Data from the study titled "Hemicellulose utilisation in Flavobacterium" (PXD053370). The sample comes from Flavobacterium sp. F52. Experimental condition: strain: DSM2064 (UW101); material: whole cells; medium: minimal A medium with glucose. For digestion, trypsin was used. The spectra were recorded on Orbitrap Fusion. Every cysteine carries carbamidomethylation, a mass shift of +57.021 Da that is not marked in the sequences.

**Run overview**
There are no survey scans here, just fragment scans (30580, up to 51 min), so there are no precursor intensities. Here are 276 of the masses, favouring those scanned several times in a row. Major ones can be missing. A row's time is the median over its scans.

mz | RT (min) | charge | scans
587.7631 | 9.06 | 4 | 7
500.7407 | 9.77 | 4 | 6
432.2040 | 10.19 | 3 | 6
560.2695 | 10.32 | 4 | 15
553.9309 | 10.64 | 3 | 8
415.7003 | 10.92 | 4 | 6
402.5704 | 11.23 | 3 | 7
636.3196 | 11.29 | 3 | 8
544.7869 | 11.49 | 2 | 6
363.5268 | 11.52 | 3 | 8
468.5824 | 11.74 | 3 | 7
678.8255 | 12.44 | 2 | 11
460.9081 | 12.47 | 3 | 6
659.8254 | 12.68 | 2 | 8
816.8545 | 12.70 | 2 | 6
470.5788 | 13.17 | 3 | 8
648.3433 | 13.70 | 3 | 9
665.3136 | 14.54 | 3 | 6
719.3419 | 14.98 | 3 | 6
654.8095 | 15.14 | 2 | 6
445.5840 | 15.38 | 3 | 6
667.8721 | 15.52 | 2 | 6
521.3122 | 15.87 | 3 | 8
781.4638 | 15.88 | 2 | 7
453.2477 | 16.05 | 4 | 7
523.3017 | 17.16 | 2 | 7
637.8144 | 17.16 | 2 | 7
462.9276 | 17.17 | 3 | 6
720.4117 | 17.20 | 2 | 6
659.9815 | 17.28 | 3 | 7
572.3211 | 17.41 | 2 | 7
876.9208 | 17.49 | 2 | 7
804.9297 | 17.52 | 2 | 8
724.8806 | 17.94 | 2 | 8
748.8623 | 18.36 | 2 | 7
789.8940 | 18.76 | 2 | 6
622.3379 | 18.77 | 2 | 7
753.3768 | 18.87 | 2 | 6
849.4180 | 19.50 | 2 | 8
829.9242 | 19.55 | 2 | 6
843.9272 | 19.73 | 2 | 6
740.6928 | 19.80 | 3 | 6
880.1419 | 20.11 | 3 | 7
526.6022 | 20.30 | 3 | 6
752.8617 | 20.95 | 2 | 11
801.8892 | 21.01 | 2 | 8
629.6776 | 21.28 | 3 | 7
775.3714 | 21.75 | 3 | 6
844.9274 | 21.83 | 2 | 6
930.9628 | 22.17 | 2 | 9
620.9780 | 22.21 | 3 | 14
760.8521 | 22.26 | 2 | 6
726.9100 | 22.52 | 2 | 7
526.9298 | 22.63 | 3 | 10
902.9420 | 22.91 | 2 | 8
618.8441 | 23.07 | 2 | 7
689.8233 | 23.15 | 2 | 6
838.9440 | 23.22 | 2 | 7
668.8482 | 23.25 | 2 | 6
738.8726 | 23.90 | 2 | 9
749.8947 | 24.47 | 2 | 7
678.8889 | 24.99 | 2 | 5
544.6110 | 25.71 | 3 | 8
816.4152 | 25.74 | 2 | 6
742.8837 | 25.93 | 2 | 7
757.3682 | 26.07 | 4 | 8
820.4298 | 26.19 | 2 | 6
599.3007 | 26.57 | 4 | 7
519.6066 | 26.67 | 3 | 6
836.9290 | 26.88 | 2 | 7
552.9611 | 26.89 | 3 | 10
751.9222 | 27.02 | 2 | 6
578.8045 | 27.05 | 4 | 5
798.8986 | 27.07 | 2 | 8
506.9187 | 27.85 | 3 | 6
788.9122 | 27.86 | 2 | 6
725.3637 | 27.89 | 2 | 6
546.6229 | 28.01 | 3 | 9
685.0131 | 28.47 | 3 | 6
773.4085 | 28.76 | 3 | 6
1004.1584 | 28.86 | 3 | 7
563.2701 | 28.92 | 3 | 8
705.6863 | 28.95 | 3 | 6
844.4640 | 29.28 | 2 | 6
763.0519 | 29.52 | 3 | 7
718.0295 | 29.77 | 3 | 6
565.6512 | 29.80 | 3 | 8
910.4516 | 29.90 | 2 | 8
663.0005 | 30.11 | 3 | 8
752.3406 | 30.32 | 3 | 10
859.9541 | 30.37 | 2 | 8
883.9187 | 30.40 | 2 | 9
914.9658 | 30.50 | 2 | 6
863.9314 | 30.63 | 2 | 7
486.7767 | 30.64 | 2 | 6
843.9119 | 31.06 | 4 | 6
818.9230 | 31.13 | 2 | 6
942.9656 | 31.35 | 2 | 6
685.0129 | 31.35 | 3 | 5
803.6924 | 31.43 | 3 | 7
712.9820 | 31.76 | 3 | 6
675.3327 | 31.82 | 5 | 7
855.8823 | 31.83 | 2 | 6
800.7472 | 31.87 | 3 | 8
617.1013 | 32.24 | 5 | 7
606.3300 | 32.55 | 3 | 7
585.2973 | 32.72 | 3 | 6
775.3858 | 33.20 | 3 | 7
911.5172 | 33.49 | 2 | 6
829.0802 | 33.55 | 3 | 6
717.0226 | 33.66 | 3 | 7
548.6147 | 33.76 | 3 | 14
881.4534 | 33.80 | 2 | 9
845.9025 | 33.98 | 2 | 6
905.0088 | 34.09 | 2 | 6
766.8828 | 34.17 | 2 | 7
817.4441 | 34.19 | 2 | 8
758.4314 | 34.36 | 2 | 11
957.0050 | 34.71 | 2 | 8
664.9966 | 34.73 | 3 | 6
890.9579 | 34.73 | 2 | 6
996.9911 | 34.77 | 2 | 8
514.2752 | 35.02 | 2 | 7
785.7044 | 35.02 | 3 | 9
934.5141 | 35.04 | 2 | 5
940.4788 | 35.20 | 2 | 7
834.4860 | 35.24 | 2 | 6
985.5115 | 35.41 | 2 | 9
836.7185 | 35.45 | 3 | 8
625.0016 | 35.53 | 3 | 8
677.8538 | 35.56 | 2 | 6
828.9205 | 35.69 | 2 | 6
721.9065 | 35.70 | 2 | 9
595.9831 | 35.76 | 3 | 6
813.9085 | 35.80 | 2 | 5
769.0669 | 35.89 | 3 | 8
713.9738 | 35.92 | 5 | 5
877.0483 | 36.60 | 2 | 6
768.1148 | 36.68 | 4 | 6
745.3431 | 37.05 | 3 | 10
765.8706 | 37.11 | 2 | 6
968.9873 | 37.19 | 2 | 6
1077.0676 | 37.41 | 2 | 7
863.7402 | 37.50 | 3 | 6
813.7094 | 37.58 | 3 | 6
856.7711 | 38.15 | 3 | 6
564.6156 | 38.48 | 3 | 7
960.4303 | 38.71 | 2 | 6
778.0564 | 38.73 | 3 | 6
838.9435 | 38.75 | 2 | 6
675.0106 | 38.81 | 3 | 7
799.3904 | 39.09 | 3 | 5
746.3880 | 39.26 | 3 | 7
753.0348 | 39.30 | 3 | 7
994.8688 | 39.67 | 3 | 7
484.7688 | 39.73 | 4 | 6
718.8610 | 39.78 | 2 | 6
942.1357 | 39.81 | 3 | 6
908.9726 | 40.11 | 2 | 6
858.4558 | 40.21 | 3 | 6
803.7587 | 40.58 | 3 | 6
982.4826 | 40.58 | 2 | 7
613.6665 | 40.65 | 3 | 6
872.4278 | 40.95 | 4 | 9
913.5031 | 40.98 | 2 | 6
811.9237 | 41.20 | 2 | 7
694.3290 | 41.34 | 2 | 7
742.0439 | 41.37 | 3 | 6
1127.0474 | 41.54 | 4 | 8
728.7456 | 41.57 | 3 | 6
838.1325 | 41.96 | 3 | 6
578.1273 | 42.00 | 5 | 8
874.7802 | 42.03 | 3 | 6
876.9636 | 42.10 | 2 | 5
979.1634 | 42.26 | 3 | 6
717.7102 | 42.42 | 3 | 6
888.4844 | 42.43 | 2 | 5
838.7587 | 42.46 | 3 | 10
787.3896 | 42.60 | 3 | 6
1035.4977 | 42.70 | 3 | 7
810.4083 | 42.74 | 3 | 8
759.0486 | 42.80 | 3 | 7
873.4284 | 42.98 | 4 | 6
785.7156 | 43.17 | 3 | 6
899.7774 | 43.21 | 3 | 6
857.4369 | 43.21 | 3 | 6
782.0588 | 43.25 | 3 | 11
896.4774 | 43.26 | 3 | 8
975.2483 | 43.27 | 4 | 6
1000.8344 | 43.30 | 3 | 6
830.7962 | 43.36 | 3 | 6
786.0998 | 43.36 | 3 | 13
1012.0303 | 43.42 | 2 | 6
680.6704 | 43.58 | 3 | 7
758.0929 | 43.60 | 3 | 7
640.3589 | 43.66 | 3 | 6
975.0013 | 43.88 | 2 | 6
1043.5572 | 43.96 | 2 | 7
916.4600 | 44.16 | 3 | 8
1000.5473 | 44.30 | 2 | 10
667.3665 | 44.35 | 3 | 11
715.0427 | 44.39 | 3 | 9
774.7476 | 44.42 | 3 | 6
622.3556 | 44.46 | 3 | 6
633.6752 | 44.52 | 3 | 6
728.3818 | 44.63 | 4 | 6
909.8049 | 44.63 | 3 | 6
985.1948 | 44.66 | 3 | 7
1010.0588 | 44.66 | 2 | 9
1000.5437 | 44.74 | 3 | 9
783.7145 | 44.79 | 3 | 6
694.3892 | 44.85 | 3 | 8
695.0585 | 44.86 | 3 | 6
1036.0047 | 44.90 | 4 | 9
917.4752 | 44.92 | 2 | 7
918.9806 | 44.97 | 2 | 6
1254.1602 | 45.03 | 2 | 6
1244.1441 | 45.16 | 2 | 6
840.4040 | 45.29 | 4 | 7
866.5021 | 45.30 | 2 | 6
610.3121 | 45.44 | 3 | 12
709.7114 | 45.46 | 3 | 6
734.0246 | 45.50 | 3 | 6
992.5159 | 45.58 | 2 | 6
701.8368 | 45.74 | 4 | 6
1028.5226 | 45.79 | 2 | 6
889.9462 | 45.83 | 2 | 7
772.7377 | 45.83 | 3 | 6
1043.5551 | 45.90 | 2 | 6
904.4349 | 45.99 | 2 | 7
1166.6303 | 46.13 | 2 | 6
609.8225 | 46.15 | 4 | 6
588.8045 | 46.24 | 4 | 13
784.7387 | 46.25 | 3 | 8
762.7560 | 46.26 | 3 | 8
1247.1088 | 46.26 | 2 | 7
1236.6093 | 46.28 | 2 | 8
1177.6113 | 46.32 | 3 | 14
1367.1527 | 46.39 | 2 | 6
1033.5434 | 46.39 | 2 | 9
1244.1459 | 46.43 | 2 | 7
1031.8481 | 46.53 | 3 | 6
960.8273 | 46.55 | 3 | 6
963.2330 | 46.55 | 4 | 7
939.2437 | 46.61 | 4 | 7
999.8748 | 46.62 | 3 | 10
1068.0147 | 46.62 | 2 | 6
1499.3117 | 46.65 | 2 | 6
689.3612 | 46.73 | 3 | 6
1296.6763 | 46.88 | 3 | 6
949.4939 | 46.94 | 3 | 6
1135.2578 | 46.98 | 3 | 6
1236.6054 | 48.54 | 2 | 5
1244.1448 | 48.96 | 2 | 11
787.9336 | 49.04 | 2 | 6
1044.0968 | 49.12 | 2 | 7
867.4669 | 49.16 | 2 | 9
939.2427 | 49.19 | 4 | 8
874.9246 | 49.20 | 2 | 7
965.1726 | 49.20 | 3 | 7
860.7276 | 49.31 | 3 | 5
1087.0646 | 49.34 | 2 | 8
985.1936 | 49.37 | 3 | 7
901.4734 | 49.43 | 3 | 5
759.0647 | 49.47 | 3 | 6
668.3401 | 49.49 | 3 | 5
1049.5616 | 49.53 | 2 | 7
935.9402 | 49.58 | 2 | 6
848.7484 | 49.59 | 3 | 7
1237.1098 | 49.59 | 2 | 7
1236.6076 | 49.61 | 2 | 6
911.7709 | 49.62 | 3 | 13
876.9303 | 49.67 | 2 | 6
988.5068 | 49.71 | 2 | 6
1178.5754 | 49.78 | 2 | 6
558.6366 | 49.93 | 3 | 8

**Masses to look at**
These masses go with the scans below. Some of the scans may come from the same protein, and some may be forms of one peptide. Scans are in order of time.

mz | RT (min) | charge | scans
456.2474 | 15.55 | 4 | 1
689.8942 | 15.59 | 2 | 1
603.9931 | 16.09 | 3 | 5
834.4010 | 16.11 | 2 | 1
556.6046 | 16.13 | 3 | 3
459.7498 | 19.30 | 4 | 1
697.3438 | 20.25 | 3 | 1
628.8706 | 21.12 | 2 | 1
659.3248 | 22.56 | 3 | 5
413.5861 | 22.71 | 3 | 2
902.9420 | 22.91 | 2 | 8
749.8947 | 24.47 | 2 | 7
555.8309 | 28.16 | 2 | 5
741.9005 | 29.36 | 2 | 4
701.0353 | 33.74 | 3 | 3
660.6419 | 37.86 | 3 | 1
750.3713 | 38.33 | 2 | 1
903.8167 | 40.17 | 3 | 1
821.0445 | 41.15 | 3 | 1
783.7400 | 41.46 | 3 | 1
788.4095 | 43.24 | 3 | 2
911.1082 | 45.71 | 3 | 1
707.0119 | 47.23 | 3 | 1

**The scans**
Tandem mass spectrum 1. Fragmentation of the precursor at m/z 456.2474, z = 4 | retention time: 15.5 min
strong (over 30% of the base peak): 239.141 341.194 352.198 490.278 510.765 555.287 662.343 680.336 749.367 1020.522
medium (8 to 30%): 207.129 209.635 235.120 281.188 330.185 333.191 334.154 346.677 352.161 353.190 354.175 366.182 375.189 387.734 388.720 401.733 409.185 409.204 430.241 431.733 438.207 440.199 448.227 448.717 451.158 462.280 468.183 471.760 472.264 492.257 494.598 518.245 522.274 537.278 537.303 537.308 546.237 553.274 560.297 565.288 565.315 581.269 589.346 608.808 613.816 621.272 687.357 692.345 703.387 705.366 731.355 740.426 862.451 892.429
Marked peaks: -
Top hit: no peptide assigned

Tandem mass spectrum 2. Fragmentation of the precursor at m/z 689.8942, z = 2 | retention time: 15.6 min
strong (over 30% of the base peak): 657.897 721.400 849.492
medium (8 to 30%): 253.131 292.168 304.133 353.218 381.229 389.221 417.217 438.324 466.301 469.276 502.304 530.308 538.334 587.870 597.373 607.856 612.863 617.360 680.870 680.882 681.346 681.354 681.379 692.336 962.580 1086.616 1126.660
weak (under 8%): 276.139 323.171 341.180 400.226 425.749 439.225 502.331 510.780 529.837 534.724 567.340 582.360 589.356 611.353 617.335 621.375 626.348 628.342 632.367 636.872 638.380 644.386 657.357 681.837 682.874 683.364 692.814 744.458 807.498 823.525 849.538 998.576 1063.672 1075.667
Marked peaks:
* 253.13 = y2
* 276.14 = a3
* 304.13 = b3
* 341.18 = internal-PGSV
* 353.22 = b4-64
* 381.23 = y3
* 389.22 = a4
* 417.22 = b4
* 466.30 = b5-64
* 469.28 = internal-PGSVK
* 502.30 = a5
* 530.31 = b5
* 538.33 = y10^2
* 587.87 = y11^2
* 657.90 = precursor-64^2
* 680.88 = precursor-18^2
* 681.38 = precursor-17^2
* 721.40 = y7
* 849.49 = y8
* 962.58 = y9
* 998.58 = b10
* 1075.67 = y10
* 1126.66 = b11
Top hit: GM[+15.9949]VIIKPGSVKPH [very high, 99%]

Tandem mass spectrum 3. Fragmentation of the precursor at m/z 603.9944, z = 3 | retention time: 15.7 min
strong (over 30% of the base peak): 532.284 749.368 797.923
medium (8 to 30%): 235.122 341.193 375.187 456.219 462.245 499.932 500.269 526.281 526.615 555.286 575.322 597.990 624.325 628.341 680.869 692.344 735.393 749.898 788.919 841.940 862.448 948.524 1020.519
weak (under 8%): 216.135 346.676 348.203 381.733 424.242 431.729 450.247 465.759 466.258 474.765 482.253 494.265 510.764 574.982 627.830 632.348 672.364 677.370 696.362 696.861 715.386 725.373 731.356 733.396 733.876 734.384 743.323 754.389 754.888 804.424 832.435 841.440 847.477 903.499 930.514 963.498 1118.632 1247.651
Marked peaks:
* 216.14 = b2
* 341.19 = y3
* 346.68 = y6^2
* 348.20 = internal-PHL
* 375.19 = y7^2
* 424.24 = b8^2
* 431.73 = y8^2
* 450.25 = b4
* 456.22 = y4
* 462.25 = internal-PHLN
* 465.76 = b9-18^2
* 466.26 = b9-18^2+i
* 474.77 = b9^2
* 482.25 = y9^2
* 499.93 = y14^3
* 500.27 = y14^3+i
* 510.76 = y10^2
* 532.28 = y15^3
* 555.29 = y5
* 574.98 = y16^3
* 597.99 = precursor-18^3
* 624.33 = y12^2
* 628.34 = b12^2
* 632.35 = internal-PHLNIG
* 677.37 = b6
* 680.87 = y13^2
* 692.34 = y6
* 731.36 = y7-18
* 735.39 = b14^2
* 749.37 = y7
* 788.92 = y15-18^2
* 797.92 = y15^2
* 832.44 = b16^2
* 847.48 = b8
* 862.45 = y8
* 930.51 = b9-18
* 948.52 = b9
* 963.50 = y9
* 1020.52 = y10
* 1118.63 = b11
* 1247.65 = y12
Top hit: SKPHLNIGTIGHVDHGK [very high, 99%]

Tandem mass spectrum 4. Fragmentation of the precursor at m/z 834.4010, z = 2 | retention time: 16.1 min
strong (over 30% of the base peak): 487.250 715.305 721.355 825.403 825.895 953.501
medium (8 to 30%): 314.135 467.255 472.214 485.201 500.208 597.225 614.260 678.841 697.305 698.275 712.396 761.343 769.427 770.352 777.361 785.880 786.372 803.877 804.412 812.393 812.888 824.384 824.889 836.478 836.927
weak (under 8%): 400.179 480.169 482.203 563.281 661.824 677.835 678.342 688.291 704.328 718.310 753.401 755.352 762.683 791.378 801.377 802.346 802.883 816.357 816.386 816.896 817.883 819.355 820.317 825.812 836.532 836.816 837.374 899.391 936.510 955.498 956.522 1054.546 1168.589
Marked peaks:
* 314.14 = b3
* 400.18 = internal-NTPS
* 472.21 = a4
* 482.20 = b4-18
* 487.25 = y4
* 500.21 = b4
* 597.23 = b5-17
* 614.26 = b5
* 677.84 = y12^2
* 678.34 = y12^2+i
* 678.84 = y12^2+2i
* 697.31 = b6-18
* 698.28 = b6-17
* 704.33 = b13^2
* 712.40 = y6
* 715.31 = b6
* 721.36 = y13^2
* 761.34 = b14^2
* 769.43 = y7
* 777.36 = y14-17^2
* 785.88 = y14^2
* 825.40 = precursor-18^2
* 825.90 = precursor-17^2
* 899.39 = b8
* 953.50 = y9
* 1054.55 = y10
* 1168.59 = y11
Top hit: PESWNTPSGPKPENK [very high, 99%]

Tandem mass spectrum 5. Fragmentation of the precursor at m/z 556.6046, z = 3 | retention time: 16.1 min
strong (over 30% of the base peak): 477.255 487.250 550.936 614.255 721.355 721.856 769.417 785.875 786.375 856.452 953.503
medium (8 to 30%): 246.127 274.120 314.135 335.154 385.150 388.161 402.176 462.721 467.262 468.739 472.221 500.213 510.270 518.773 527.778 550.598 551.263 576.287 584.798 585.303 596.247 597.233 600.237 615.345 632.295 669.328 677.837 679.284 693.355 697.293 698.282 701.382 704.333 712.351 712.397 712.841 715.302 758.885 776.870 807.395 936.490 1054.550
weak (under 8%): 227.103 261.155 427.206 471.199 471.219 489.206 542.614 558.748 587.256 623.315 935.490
Same neutral mass as scan 4, in a different charge state and at about the same time. The peaks in common include that scan's y4, y6, y7, y9, y10, y12^2, y13^2 and y14^2.
Marked peaks:
* 227.10 = b2
* 261.16 = y2
* 274.12 = internal-SW
* 314.14 = b3
* 388.16 = internal-SWN
* 402.18 = internal-WNT
* 467.26 = internal-PSGPK
* 468.74 = y9-17^2
* 472.22 = a4
* 477.26 = y9^2
* 487.25 = y4
* 489.21 = internal-SWNT
* 500.21 = b4
* 518.77 = y10-18^2
* 527.78 = y10^2
* 550.60 = precursor-18^3
* 550.94 = precursor-18^3+i
* 576.29 = y11-17^2
* 584.80 = y11^2
* 585.30 = y11^2+i
* 596.25 = b5-18
* 597.23 = b5-17
* 614.26 = b5
* 615.35 = y5
* 669.33 = y12-17^2
* 677.84 = y12^2
* 697.29 = b6-18
* 698.28 = b6-17
* 704.33 = b13^2
* 712.35 = y13-18^2
* 712.40 = y6
* 712.84 = y13-17^2
* 715.30 = b6
* 721.36 = y13^2
* 721.86 = y13^2+i
* 769.42 = y7
* 776.87 = y14-18^2
* 785.88 = y14^2
* 786.38 = y14^2+i
* 856.45 = y8
* 935.49 = y9-18
* 953.50 = y9
* 1054.55 = y10
Top hit: PESWNTPSGPKPENK [very high, 99%]

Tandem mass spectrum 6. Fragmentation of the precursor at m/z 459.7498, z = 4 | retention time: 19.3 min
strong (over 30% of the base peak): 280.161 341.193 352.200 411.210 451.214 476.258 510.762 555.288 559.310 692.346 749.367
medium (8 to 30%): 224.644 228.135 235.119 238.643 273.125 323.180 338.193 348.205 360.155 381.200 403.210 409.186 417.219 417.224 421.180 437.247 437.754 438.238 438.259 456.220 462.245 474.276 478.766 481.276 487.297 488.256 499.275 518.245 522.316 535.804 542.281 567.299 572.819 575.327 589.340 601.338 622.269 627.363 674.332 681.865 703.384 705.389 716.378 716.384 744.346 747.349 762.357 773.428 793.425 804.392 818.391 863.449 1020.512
Compared with scan 3, the neutral mass is about 26.01 Da heavier. Recurring here: that scan's y3, y4, y5, y6, y7, y10 and y10^2. Moved by the same mass, divided by the ion's charge: that scan's b4 to 476.26, b6 to 703.38, b8^2 to 437.25.
Marked peaks:
* 228.14 = internal-LN
* 235.12 = internal-PH
* 323.18 = y3-18
* 341.19 = y3
* 352.20 = b6^2
* 437.25 = b8^2
* 456.22 = y4
* 462.25 = internal-PHLN
* 476.26 = b4
* 478.77 = b9-18^2
* 499.28 = b14^3
* 510.76 = y10^2
* 535.80 = b10-17^2
* 555.29 = y5
* 567.30 = y11^2
* 572.82 = b11^2
* 575.33 = internal-PHLNI
* 589.34 = b5
* 674.33 = y6-18
* 692.35 = y6
* 703.38 = b6
* 749.37 = y7
* 1020.51 = y10
Top hit: [+26.0157]-SKPHLNIGTIGHVDHGK [high, 85%]

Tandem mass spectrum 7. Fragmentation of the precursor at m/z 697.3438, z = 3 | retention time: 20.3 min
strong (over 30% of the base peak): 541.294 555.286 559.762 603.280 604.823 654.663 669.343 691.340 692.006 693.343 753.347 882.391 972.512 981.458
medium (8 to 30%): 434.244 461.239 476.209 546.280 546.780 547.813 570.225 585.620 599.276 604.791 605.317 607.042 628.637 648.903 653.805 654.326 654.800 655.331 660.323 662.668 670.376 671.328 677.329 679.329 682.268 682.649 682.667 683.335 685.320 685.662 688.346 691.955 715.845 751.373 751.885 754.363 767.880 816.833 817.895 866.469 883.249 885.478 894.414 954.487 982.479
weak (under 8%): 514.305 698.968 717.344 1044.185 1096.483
Marked peaks:
* 434.24 = b8-18^2
* 461.24 = y4
* 546.28 = b10-18^2
* 546.78 = b10-17^2
* 555.29 = b10^2
* 559.76 = y9^2
* 603.28 = y10^2
* 604.82 = b11^2
* 653.81 = y11^2
* 654.33 = y17^3
* 669.34 = b12^2
* 670.38 = b6
* 691.34 = precursor-18^3
* 753.35 = y6
* 817.90 = y14^2
* 882.39 = y7
* 885.48 = b8
* 954.49 = b9-18
* 972.51 = b9
* 981.46 = y8
Top hit: ERGITINTSHVEYETANR [very high, 99%]

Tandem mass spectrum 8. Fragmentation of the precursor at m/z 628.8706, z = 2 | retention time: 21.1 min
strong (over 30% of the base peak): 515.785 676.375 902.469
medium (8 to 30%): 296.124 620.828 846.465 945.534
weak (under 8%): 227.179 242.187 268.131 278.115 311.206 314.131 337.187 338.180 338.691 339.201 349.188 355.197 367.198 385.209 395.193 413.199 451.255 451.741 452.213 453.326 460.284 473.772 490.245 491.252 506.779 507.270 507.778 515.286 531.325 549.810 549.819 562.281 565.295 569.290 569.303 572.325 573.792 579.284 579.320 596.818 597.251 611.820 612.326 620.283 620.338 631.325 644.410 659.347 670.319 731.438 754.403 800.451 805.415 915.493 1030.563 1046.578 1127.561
Marked peaks:
* 242.19 = internal-IK
* 337.19 = internal-KPE-18
* 338.18 = y2
* 338.69 = y6^2
* 339.20 = internal-PGAI
* 355.20 = internal-KPE
* 451.74 = y8^2
* 452.21 = internal-PEPGA
* 460.28 = b9^2
* 506.78 = y9-18^2
* 507.27 = y9-17^2
* 515.79 = y9^2
* 565.30 = internal-PEPGAI
* 572.33 = y10^2
* 579.32 = y5
* 659.35 = y6-17
* 676.38 = y6
* 805.42 = y7
* 902.47 = y8
* 1030.56 = y9
Top hit: IIKPEPGAIYR [very high, 99%]

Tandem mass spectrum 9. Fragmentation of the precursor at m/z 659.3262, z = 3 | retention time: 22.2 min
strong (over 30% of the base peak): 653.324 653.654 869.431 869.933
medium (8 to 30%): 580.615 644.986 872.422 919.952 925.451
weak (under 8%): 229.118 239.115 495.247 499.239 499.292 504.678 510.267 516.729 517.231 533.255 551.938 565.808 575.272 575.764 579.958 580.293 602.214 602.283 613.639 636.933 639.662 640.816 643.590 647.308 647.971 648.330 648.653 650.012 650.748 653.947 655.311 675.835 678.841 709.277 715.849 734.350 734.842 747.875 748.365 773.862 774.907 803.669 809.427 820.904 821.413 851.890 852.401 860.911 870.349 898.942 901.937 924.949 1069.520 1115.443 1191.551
Marked peaks:
* 239.12 = b2
* 575.27 = b9-18^2
* 575.76 = b9-17^2
* 579.96 = y13^3
* 580.29 = y13^3+i
* 602.28 = b5-18
* 613.64 = y14^3
* 653.32 = precursor-18^3
* 653.65 = precursor-17^3
* 678.84 = y10^2
* 809.43 = y6
* 820.90 = y12^2
* 821.41 = y12^2+i
* 851.89 = b13^2
* 860.91 = y13-17^2
* 869.43 = y13^2
* 869.93 = y13^2+i
* 919.95 = y14^2
Top hit: HTPFHNNYRPQFYVR [very high, 99%]

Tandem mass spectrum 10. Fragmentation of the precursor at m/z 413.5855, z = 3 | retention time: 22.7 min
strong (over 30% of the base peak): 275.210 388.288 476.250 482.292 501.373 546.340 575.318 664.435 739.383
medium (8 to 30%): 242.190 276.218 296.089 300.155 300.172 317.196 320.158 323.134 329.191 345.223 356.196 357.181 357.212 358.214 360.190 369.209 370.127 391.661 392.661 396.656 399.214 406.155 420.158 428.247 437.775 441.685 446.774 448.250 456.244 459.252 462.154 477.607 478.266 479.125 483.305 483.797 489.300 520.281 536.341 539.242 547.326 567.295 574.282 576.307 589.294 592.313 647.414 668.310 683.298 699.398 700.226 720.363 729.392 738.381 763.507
Marked peaks:
* 275.21 = y2
* 300.16 = internal-AEV
* 329.19 = b3-18
* 388.29 = y3
* 428.25 = internal-KAEV
* 437.78 = y7-18^2
* 446.77 = y7^2
* 448.25 = a4
* 476.25 = b4
* 482.29 = y8^2
* 501.37 = y4
* 546.34 = y9^2
* 575.32 = b5
* 647.41 = y5-17
* 664.44 = y5
* 720.36 = b6-18
* 738.38 = b6
* 763.51 = y6
Top hit: FKAEVYILKK [very high, 99%]

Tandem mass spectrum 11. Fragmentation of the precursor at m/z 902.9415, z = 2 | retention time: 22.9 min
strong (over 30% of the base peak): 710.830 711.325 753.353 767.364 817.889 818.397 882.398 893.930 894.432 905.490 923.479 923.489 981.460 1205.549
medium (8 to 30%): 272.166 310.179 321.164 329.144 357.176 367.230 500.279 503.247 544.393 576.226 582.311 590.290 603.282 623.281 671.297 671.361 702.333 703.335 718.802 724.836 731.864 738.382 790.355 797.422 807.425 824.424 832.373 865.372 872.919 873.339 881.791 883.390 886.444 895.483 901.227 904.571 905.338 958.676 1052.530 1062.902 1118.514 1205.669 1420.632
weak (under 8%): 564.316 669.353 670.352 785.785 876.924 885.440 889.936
Relative to scan 7, this peptide measures about 285.14 Da lighter. Recurring here: that scan's y6, y7, y8, y10^2 and y14^2.
Marked peaks:
* 272.17 = b3
* 367.23 = b4-18
* 590.29 = y5
* 603.28 = y10^2
* 669.35 = b7-18
* 670.35 = b7-17
* 710.83 = y12^2
* 711.33 = y12^2+i
* 753.35 = y6
* 767.36 = y13^2
* 817.89 = y14^2
* 824.42 = b8
* 865.37 = y7-17
* 882.40 = y7
* 893.93 = precursor-18^2
* 894.43 = precursor-17^2
* 905.49 = b9-18
* 923.49 = b9
* 981.46 = y8
* 1052.53 = b10
* 1118.51 = y9
* 1205.55 = y10
* 1420.63 = y12
Top hit: GITINTSHVEYETANR [very high, 99%]

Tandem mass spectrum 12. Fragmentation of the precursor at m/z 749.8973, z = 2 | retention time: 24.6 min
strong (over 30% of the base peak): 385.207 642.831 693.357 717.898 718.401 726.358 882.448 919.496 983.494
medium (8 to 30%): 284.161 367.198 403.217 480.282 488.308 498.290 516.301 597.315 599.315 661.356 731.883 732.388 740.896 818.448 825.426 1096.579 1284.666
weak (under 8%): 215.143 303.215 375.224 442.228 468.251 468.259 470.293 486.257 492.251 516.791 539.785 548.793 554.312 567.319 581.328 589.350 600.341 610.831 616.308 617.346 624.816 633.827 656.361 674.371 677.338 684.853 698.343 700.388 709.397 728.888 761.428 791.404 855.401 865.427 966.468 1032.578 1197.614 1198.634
Marked peaks:
* 284.16 = b3-18
* 303.22 = y2
* 375.22 = a4
* 385.21 = b4-18
* 403.22 = b4
* 488.31 = a5
* 492.25 = y8^2
* 498.29 = b5-18
* 516.30 = b5
* 516.79 = y9-64^2
* 539.79 = y9-18^2
* 548.79 = y9^2
* 567.32 = y10-64^2
* 589.35 = a6
* 597.32 = y4
* 599.32 = y10^2
* 610.83 = y11-64^2
* 617.35 = b6
* 633.83 = y11-18^2
* 642.83 = y11^2
* 656.36 = b7-18
* 661.36 = y12-64^2
* 674.37 = b7
* 693.36 = y12^2
* 717.90 = precursor-64^2
* 718.40 = precursor-64^2+i
* 726.36 = y5
* 740.90 = precursor-18^2
* 761.43 = y6-64
* 818.45 = y7-64
* 825.43 = y6
* 865.43 = y7-17
* 882.45 = y7
* 919.50 = y8-64
* 966.47 = y8-17
* 983.49 = y8
* 1032.58 = y9-64
* 1096.58 = y9
* 1284.67 = y11
Top hit: LTSTITGVEM[+15.9949]FRK [very high, 99%]

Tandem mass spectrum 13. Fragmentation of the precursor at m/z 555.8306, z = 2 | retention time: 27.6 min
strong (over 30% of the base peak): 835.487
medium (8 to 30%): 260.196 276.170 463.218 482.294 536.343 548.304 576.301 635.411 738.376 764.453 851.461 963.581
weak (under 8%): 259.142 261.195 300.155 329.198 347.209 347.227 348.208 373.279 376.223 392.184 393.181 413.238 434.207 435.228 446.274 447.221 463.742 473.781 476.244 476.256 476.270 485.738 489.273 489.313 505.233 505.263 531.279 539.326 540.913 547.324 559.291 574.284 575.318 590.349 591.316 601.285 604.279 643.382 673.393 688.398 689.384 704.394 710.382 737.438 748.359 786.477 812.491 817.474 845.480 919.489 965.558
Compared with scan 10, this peptide measures about 128.09 Da lighter. Recurring here: scan 10's b4, b5 and b6. Moved by the same mass, divided by the ion's charge: that scan's y3 to 260.20 (y2 here), y4 to 373.28 (y3 here), y5 to 536.34 (y4 here), y6 to 635.41 (y5 here), y9^2 to 482.29 (y8^2 here).
Marked peaks:
* 259.14 = b2-17
* 260.20 = y2
* 276.17 = b2
* 300.16 = internal-AEV
* 329.20 = b3-18
* 347.21 = b3
* 373.28 = y3
* 376.22 = internal-VYI
* 463.22 = internal-AEVY
* 476.26 = b4
* 482.29 = y8^2
* 505.26 = internal-EVYI
* 536.34 = y4
* 547.32 = precursor-17^2
* 575.32 = b5
* 635.41 = y5
* 710.38 = a6
* 738.38 = b6
* 764.45 = y6
* 817.47 = y7-18
* 835.49 = y7
* 851.46 = b7
* 963.58 = y8
Top hit: FKAEVYILK [very high, 99%]

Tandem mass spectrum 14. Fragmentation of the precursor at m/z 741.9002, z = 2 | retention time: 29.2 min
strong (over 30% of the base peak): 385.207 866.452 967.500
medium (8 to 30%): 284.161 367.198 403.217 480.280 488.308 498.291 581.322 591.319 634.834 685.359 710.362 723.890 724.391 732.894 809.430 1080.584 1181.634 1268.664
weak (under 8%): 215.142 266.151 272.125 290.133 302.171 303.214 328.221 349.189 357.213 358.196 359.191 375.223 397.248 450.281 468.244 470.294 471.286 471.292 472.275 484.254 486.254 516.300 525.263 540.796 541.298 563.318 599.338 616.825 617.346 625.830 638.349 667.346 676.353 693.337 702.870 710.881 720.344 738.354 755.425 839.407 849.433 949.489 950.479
Against scan 12, this peptide measures about 15.99 Da lighter. The peaks in common include that scan's b4, b5, b6 and y2. Shifted by that mass: scan 12's y4 to 581.32, y5 to 710.36, y6 to 809.43, y7 to 866.45, y8 to 967.50.
Marked peaks:
* 272.13 = internal-TST-18
* 284.16 = b3-18
* 290.13 = internal-TST
* 302.17 = b3
* 303.21 = y2
* 375.22 = a4
* 385.21 = b4-18
* 403.22 = b4
* 450.28 = y3
* 484.25 = y8^2
* 488.31 = a5
* 498.29 = b5-18
* 516.30 = b5
* 540.80 = y9^2
* 541.30 = y9^2+i
* 581.32 = y4
* 591.32 = y10^2
* 599.34 = b6-18
* 617.35 = b6
* 625.83 = y11-18^2
* 634.83 = y11^2
* 676.35 = y12-18^2
* 685.36 = y12^2
* 693.34 = y5-17
* 710.36 = y5
* 732.89 = precursor-18^2
* 755.43 = b8-18
* 809.43 = y6
* 849.43 = y7-17
* 866.45 = y7
* 949.49 = y8-18
* 950.48 = y8-17
* 967.50 = y8
* 1080.58 = y9
* 1181.63 = y10
* 1268.66 = y11
Top hit: LTSTITGVEMFRK [very high, 99%]

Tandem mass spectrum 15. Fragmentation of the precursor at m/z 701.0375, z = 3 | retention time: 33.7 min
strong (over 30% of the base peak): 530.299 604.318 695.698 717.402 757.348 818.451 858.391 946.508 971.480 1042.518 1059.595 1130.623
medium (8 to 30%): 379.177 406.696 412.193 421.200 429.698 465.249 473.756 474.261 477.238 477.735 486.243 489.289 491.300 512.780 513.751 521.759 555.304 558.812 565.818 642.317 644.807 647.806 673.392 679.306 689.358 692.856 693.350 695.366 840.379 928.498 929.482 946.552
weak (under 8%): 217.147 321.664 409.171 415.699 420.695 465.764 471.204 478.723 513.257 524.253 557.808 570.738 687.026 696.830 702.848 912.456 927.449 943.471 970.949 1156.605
Marked peaks:
* 321.66 = b5^2
* 379.18 = b6^2
* 420.70 = b7-18^2
* 429.70 = b7^2
* 465.25 = y7-17^2
* 473.76 = y7^2
* 474.26 = y7^2+i
* 477.24 = b8-18^2
* 477.74 = b8-17^2
* 486.24 = b8^2
* 489.29 = y3
* 521.76 = b9^2
* 530.30 = y8^2
* 565.82 = y9^2
* 604.32 = y4
* 642.32 = b5
* 692.86 = b12^2
* 695.37 = precursor-17^3
* 695.70 = precursor-17^3+i
* 717.40 = y5
* 757.35 = b6
* 818.45 = y6
* 840.38 = b7-18
* 858.39 = b7
* 928.50 = y7-18
* 929.48 = y7-17
* 946.51 = y7
* 971.48 = b8
* 1042.52 = b9
* 1059.60 = y8
* 1130.62 = y9
Top hit: REELNDTIALQTIDWKR [very high, 99%]

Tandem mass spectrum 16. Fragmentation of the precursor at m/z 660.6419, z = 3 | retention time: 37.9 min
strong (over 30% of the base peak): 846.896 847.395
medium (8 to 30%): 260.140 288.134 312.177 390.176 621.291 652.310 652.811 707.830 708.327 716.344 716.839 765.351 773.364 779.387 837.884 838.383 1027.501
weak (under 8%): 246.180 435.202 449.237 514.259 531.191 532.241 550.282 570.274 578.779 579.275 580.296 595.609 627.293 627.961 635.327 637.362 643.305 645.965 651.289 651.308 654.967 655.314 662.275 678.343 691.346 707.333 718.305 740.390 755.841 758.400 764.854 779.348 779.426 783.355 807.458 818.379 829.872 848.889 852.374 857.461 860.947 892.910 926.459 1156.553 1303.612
Marked peaks:
* 260.14 = a2
* 288.13 = b2
* 312.18 = y2
* 390.18 = internal-FNQ
* 435.20 = b3
* 449.24 = y3
* 514.26 = y8^2
* 550.28 = y4
* 570.27 = y9-17^2
* 578.78 = y9^2
* 579.28 = y9^2+i
* 643.31 = y10-18^2
* 652.31 = y10^2
* 652.81 = y10^2+i
* 654.97 = precursor-17^3
* 678.34 = y5
* 707.33 = y11-18^2
* 707.83 = y11-17^2
* 708.33 = y11-17^2+i
* 716.34 = y11^2
* 716.84 = y11^2+i
* 764.85 = y12-17^2
* 773.36 = y12^2
* 779.39 = y6
* 837.88 = y13-18^2
* 838.38 = y13-17^2
* 846.90 = y13^2
* 847.40 = y13^2+i
* 926.46 = y7
* 1027.50 = y8
* 1156.55 = y9
* 1303.61 = y10
Top hit: TWFNQFETFTQTHHR [very high, 99%]

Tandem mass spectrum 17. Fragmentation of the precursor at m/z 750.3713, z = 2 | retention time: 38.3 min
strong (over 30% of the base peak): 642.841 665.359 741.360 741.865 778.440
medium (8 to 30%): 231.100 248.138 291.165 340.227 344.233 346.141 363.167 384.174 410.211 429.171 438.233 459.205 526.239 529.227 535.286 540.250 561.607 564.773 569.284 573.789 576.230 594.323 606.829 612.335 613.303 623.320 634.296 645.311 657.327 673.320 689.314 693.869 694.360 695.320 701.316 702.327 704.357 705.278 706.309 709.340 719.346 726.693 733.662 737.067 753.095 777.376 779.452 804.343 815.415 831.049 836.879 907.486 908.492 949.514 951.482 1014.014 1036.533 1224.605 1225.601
Marked peaks:
* 248.14 = a2
* 291.17 = y3
* 346.14 = b3-17
* 363.17 = b3
* 438.23 = y4
* 576.23 = b5-17
* 665.36 = y6
* 741.36 = precursor-18^2
* 741.87 = precursor-18^2+i
* 778.44 = y7
* 907.49 = y8
* 908.49 = y8+i
* 1036.53 = y9
* 1224.61 = y11
* 1225.60 = y11+i
Top hit: QFSTEEINIFSGK [very high, 99%]

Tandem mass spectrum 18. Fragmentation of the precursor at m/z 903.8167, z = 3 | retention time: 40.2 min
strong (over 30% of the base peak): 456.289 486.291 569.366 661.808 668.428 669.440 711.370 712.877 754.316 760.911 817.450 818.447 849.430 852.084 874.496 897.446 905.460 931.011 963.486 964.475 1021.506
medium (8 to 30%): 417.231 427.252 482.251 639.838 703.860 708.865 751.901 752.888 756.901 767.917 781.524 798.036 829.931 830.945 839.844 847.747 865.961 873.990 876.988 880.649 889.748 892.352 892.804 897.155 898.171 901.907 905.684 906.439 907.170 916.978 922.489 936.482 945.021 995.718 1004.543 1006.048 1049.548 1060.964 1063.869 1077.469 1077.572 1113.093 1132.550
Marked peaks:
* 482.25 = y8^2
* 486.29 = y4
* 569.37 = b5
* 668.43 = b6
* 711.37 = b13^2
* 751.90 = b14-18^2
* 760.91 = b14^2
* 817.45 = b15^2
* 829.93 = y14^2
* 849.43 = y7
* 873.99 = b16^2
* 922.49 = b17-17^2
* 931.01 = b17^2
* 963.49 = y8
* 964.48 = y17-17^2
* 1004.54 = b18^2
* 1021.51 = y18^2
Top hit: VIKVEVPDGNNQQVLINFSEPLEK [high, 90%]

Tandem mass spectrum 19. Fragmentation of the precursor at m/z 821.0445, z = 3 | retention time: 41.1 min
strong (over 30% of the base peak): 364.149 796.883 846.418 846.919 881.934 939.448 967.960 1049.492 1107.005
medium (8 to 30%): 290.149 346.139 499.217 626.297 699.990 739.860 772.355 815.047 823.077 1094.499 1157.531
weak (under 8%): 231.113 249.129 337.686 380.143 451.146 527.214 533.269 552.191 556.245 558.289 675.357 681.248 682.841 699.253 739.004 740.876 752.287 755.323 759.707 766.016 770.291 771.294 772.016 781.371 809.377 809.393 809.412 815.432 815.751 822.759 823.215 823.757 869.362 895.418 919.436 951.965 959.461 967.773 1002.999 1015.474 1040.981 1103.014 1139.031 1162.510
Marked peaks:
* 231.11 = b2-18
* 290.15 = y2
* 337.69 = y5^2
* 346.14 = b3-18
* 364.15 = b3
* 380.14 = internal-TDY
* 451.15 = internal-DYGD
* 499.22 = a4
* 527.21 = b4
* 533.27 = y8^2
* 626.30 = y10^2
* 681.25 = b6-18
* 682.84 = y11^2
* 699.25 = b6
* 739.86 = y12^2
* 752.29 = b7-18
* 770.29 = b7
* 771.29 = b7+i
* 772.36 = y6-17
* 796.88 = y13^2
* 815.05 = precursor-18^3
* 846.42 = y14^2
* 846.92 = y14^2+i
* 869.36 = b8
* 881.93 = y15^2
* 939.45 = y16^2
* 959.46 = y17-17^2
* 967.96 = y17^2
* 1040.98 = y18-17^2
* 1049.49 = y18^2
* 1107.01 = y19^2
* 1157.53 = y20^2
Top hit: FTDYGDAVNNIADYIDIRDDR [very high, 99%]

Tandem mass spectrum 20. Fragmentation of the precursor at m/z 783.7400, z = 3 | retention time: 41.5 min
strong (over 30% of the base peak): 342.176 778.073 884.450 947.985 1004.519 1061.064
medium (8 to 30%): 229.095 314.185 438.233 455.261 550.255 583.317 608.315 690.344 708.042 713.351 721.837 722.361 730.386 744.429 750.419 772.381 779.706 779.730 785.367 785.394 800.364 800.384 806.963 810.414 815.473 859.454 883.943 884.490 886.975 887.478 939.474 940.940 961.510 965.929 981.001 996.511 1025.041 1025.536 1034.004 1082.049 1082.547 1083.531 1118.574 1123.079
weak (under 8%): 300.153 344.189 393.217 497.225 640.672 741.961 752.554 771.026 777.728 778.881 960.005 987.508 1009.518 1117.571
Marked peaks:
* 229.10 = b2
* 314.19 = a3
* 342.18 = b3
* 438.23 = b4-17
* 455.26 = b4
* 583.32 = b5
* 608.32 = y11^2
* 713.35 = b6-17
* 730.39 = b6
* 744.43 = y7
* 777.73 = precursor-18^3
* 778.07 = precursor-17^3
* 810.41 = y14^2
* 859.45 = y8
* 883.94 = y15^2
* 884.45 = y15^2+i
* 939.47 = y16-17^2
* 947.99 = y16^2
* 1004.52 = y17^2
* 1061.06 = y18^2
* 1117.57 = b9-17
Top hit: NNILQFLQYNELN[+0.9840]GGQNLKK [high, 85%]

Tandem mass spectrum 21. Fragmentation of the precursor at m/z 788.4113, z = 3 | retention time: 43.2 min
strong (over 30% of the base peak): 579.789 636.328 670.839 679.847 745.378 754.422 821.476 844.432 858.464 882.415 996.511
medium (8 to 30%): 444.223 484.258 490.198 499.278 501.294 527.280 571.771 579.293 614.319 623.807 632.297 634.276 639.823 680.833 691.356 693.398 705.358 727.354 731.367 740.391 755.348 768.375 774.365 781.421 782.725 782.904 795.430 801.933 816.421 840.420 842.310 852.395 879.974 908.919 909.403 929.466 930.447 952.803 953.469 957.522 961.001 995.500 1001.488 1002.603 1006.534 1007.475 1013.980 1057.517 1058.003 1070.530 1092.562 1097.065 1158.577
Marked peaks:
* 499.28 = b4
* 579.29 = b5-17
* 579.79 = b10^2
* 632.30 = y6
* 636.33 = b11^2
* 670.84 = b12-18^2
* 679.85 = b12^2
* 745.38 = y7
* 768.38 = b7
* 782.73 = precursor-17^3
* 858.46 = y8
* 882.42 = b8
* 995.50 = b9
* 1092.56 = y10
* 1158.58 = b10
Top hit: GVWRPGDNLYLSFILNDAANK [very high, 99%]

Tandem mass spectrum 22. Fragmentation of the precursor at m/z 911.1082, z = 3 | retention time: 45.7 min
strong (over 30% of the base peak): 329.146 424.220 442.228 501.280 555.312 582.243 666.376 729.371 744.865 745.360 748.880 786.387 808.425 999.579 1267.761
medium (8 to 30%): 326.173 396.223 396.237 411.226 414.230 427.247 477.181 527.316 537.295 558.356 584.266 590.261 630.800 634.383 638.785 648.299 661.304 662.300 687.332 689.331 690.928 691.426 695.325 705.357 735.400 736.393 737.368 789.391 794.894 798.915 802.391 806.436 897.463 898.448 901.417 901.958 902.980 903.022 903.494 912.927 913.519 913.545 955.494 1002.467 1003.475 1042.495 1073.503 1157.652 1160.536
Marked peaks:
* 501.28 = y4
* 590.26 = b6
* 661.30 = b7
* 729.37 = y6
* 786.39 = y7
* 897.46 = y18-18^2
* 901.42 = y8
* 1002.47 = y9
* 1003.48 = y9+i
* 1073.50 = y10
Top hit: NM[+15.9949]VTGAAQMDGAILVVAATDGPMPQTR [high, 90%]

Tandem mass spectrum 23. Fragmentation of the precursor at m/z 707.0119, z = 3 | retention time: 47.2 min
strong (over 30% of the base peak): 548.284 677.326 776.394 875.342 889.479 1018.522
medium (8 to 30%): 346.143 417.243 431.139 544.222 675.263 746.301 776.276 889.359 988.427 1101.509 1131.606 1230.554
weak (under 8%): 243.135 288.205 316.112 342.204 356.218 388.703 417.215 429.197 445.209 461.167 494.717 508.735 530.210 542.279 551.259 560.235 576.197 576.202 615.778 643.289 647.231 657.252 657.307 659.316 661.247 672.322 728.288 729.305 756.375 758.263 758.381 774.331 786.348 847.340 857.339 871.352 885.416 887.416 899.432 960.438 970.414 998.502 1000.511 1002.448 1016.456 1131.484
Marked peaks:
* 243.14 = internal-EL
* 288.21 = y2
* 316.11 = internal-DAE
* 342.20 = internal-ELV
* 346.14 = b3
* 356.22 = internal-ELL
* 388.70 = y6^2
* 417.22 = a4
* 417.24 = y3
* 429.20 = internal-DAEL
* 431.14 = internal-DDAE
* 445.21 = b4
* 461.17 = internal-DMVD
* 548.28 = y4
* 560.24 = b5
* 657.25 = b6-18
* 659.32 = y5-18
* 675.26 = b6
* 677.33 = y5
* 728.29 = b7-18
* 746.30 = b7
* 758.38 = y6-18
* 776.39 = y6
* 857.34 = b8-18
* 875.34 = b8
* 889.48 = y7
* 960.44 = a9
* 970.41 = b9-18
* 988.43 = b9
* 1000.51 = y8-18
* 1018.52 = y8
* 1101.51 = b10
* 1131.61 = y9
* 1230.55 = b11
Top hit: VDMVDDAELLELVEMEIR [very high, 99%]

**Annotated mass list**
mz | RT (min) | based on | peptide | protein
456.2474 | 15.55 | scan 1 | unlabelled | -
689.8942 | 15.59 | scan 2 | GM[+15.9949]VIIKPGSVKPH | tuf
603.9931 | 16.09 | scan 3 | SKPHLNIGTIGHVDHGK | tuf
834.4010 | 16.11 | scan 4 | PESWNTPSGPKPENK | -
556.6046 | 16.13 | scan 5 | PESWNTPSGPKPENK | -
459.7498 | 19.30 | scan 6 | [+26.0157]-SKPHLNIGTIGHVDHGK | tuf
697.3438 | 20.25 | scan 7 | ERGITINTSHVEYETANR | tuf
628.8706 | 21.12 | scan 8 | IIKPEPGAIYR | Alpha-2-macroglobulin domain-containing protein (A0ABY0L621)
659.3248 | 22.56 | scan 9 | HTPFHNNYRPQFYVR | tuf
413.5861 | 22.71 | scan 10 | FKAEVYILKK | tuf
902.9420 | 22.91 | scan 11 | GITINTSHVEYETANR | tuf
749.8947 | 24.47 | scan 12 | LTSTITGVEM[+15.9949]FRK | tuf
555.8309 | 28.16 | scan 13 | FKAEVYILK | tuf
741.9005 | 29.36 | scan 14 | LTSTITGVEMFRK | tuf
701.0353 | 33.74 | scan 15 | REELNDTIALQTIDWKR | -
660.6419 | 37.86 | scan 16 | TWFNQFETFTQTHHR | -
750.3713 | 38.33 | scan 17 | QFSTEEINIFSGK | Alpha-2-macroglobulin domain-containing protein (A0ABY0L621)
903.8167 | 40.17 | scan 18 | VIKVEVPDGNNQQVLINFSEPLEK | Alpha-2-macroglobulin domain-containing protein (A0ABY0L621)
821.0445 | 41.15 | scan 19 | FTDYGDAVNNIADYIDIRDDR | Alpha-2-macroglobulin domain-containing protein (A0ABY0L621)
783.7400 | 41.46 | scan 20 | NNILQFLQYNELN[+0.9840]GGQNLKK | Alpha-2-macroglobulin domain-containing protein (A0ABY0L621)
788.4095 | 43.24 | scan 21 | GVWRPGDNLYLSFILNDAANK | Alpha-2-macroglobulin domain-containing protein (A0ABY0L621)
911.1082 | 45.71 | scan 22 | NM[+15.9949]VTGAAQMDGAILVVAATDGPMPQTR | tuf
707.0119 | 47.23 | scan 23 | VDMVDDAELLELVEMEIR | tuf

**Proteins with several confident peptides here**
- Scans 2, 3, 6, 7, 9, 10, 11, 12, 13, 14, 22 and 23: 10 peptides of Elongation factor Tu (tuf, A0A444W185, Flavobacterium anhuiense). These scans cover residues 9-25, 58-75, 91-117, 138-155, 253-265, 291-303, 306-315 and 321-335 of its 395 residues.
- Scans 8, 17, 18, 19, 20 and 21: 6 peptides of Alpha-2-macroglobulin domain-containing protein (SAMN02927916_0405, A0ABY0L621, Flavobacterium anhuiense). These scans cover residues 244-267, 431-450, 483-493, 677-697, 832-844 and 1821-1841 of its 1896 residues.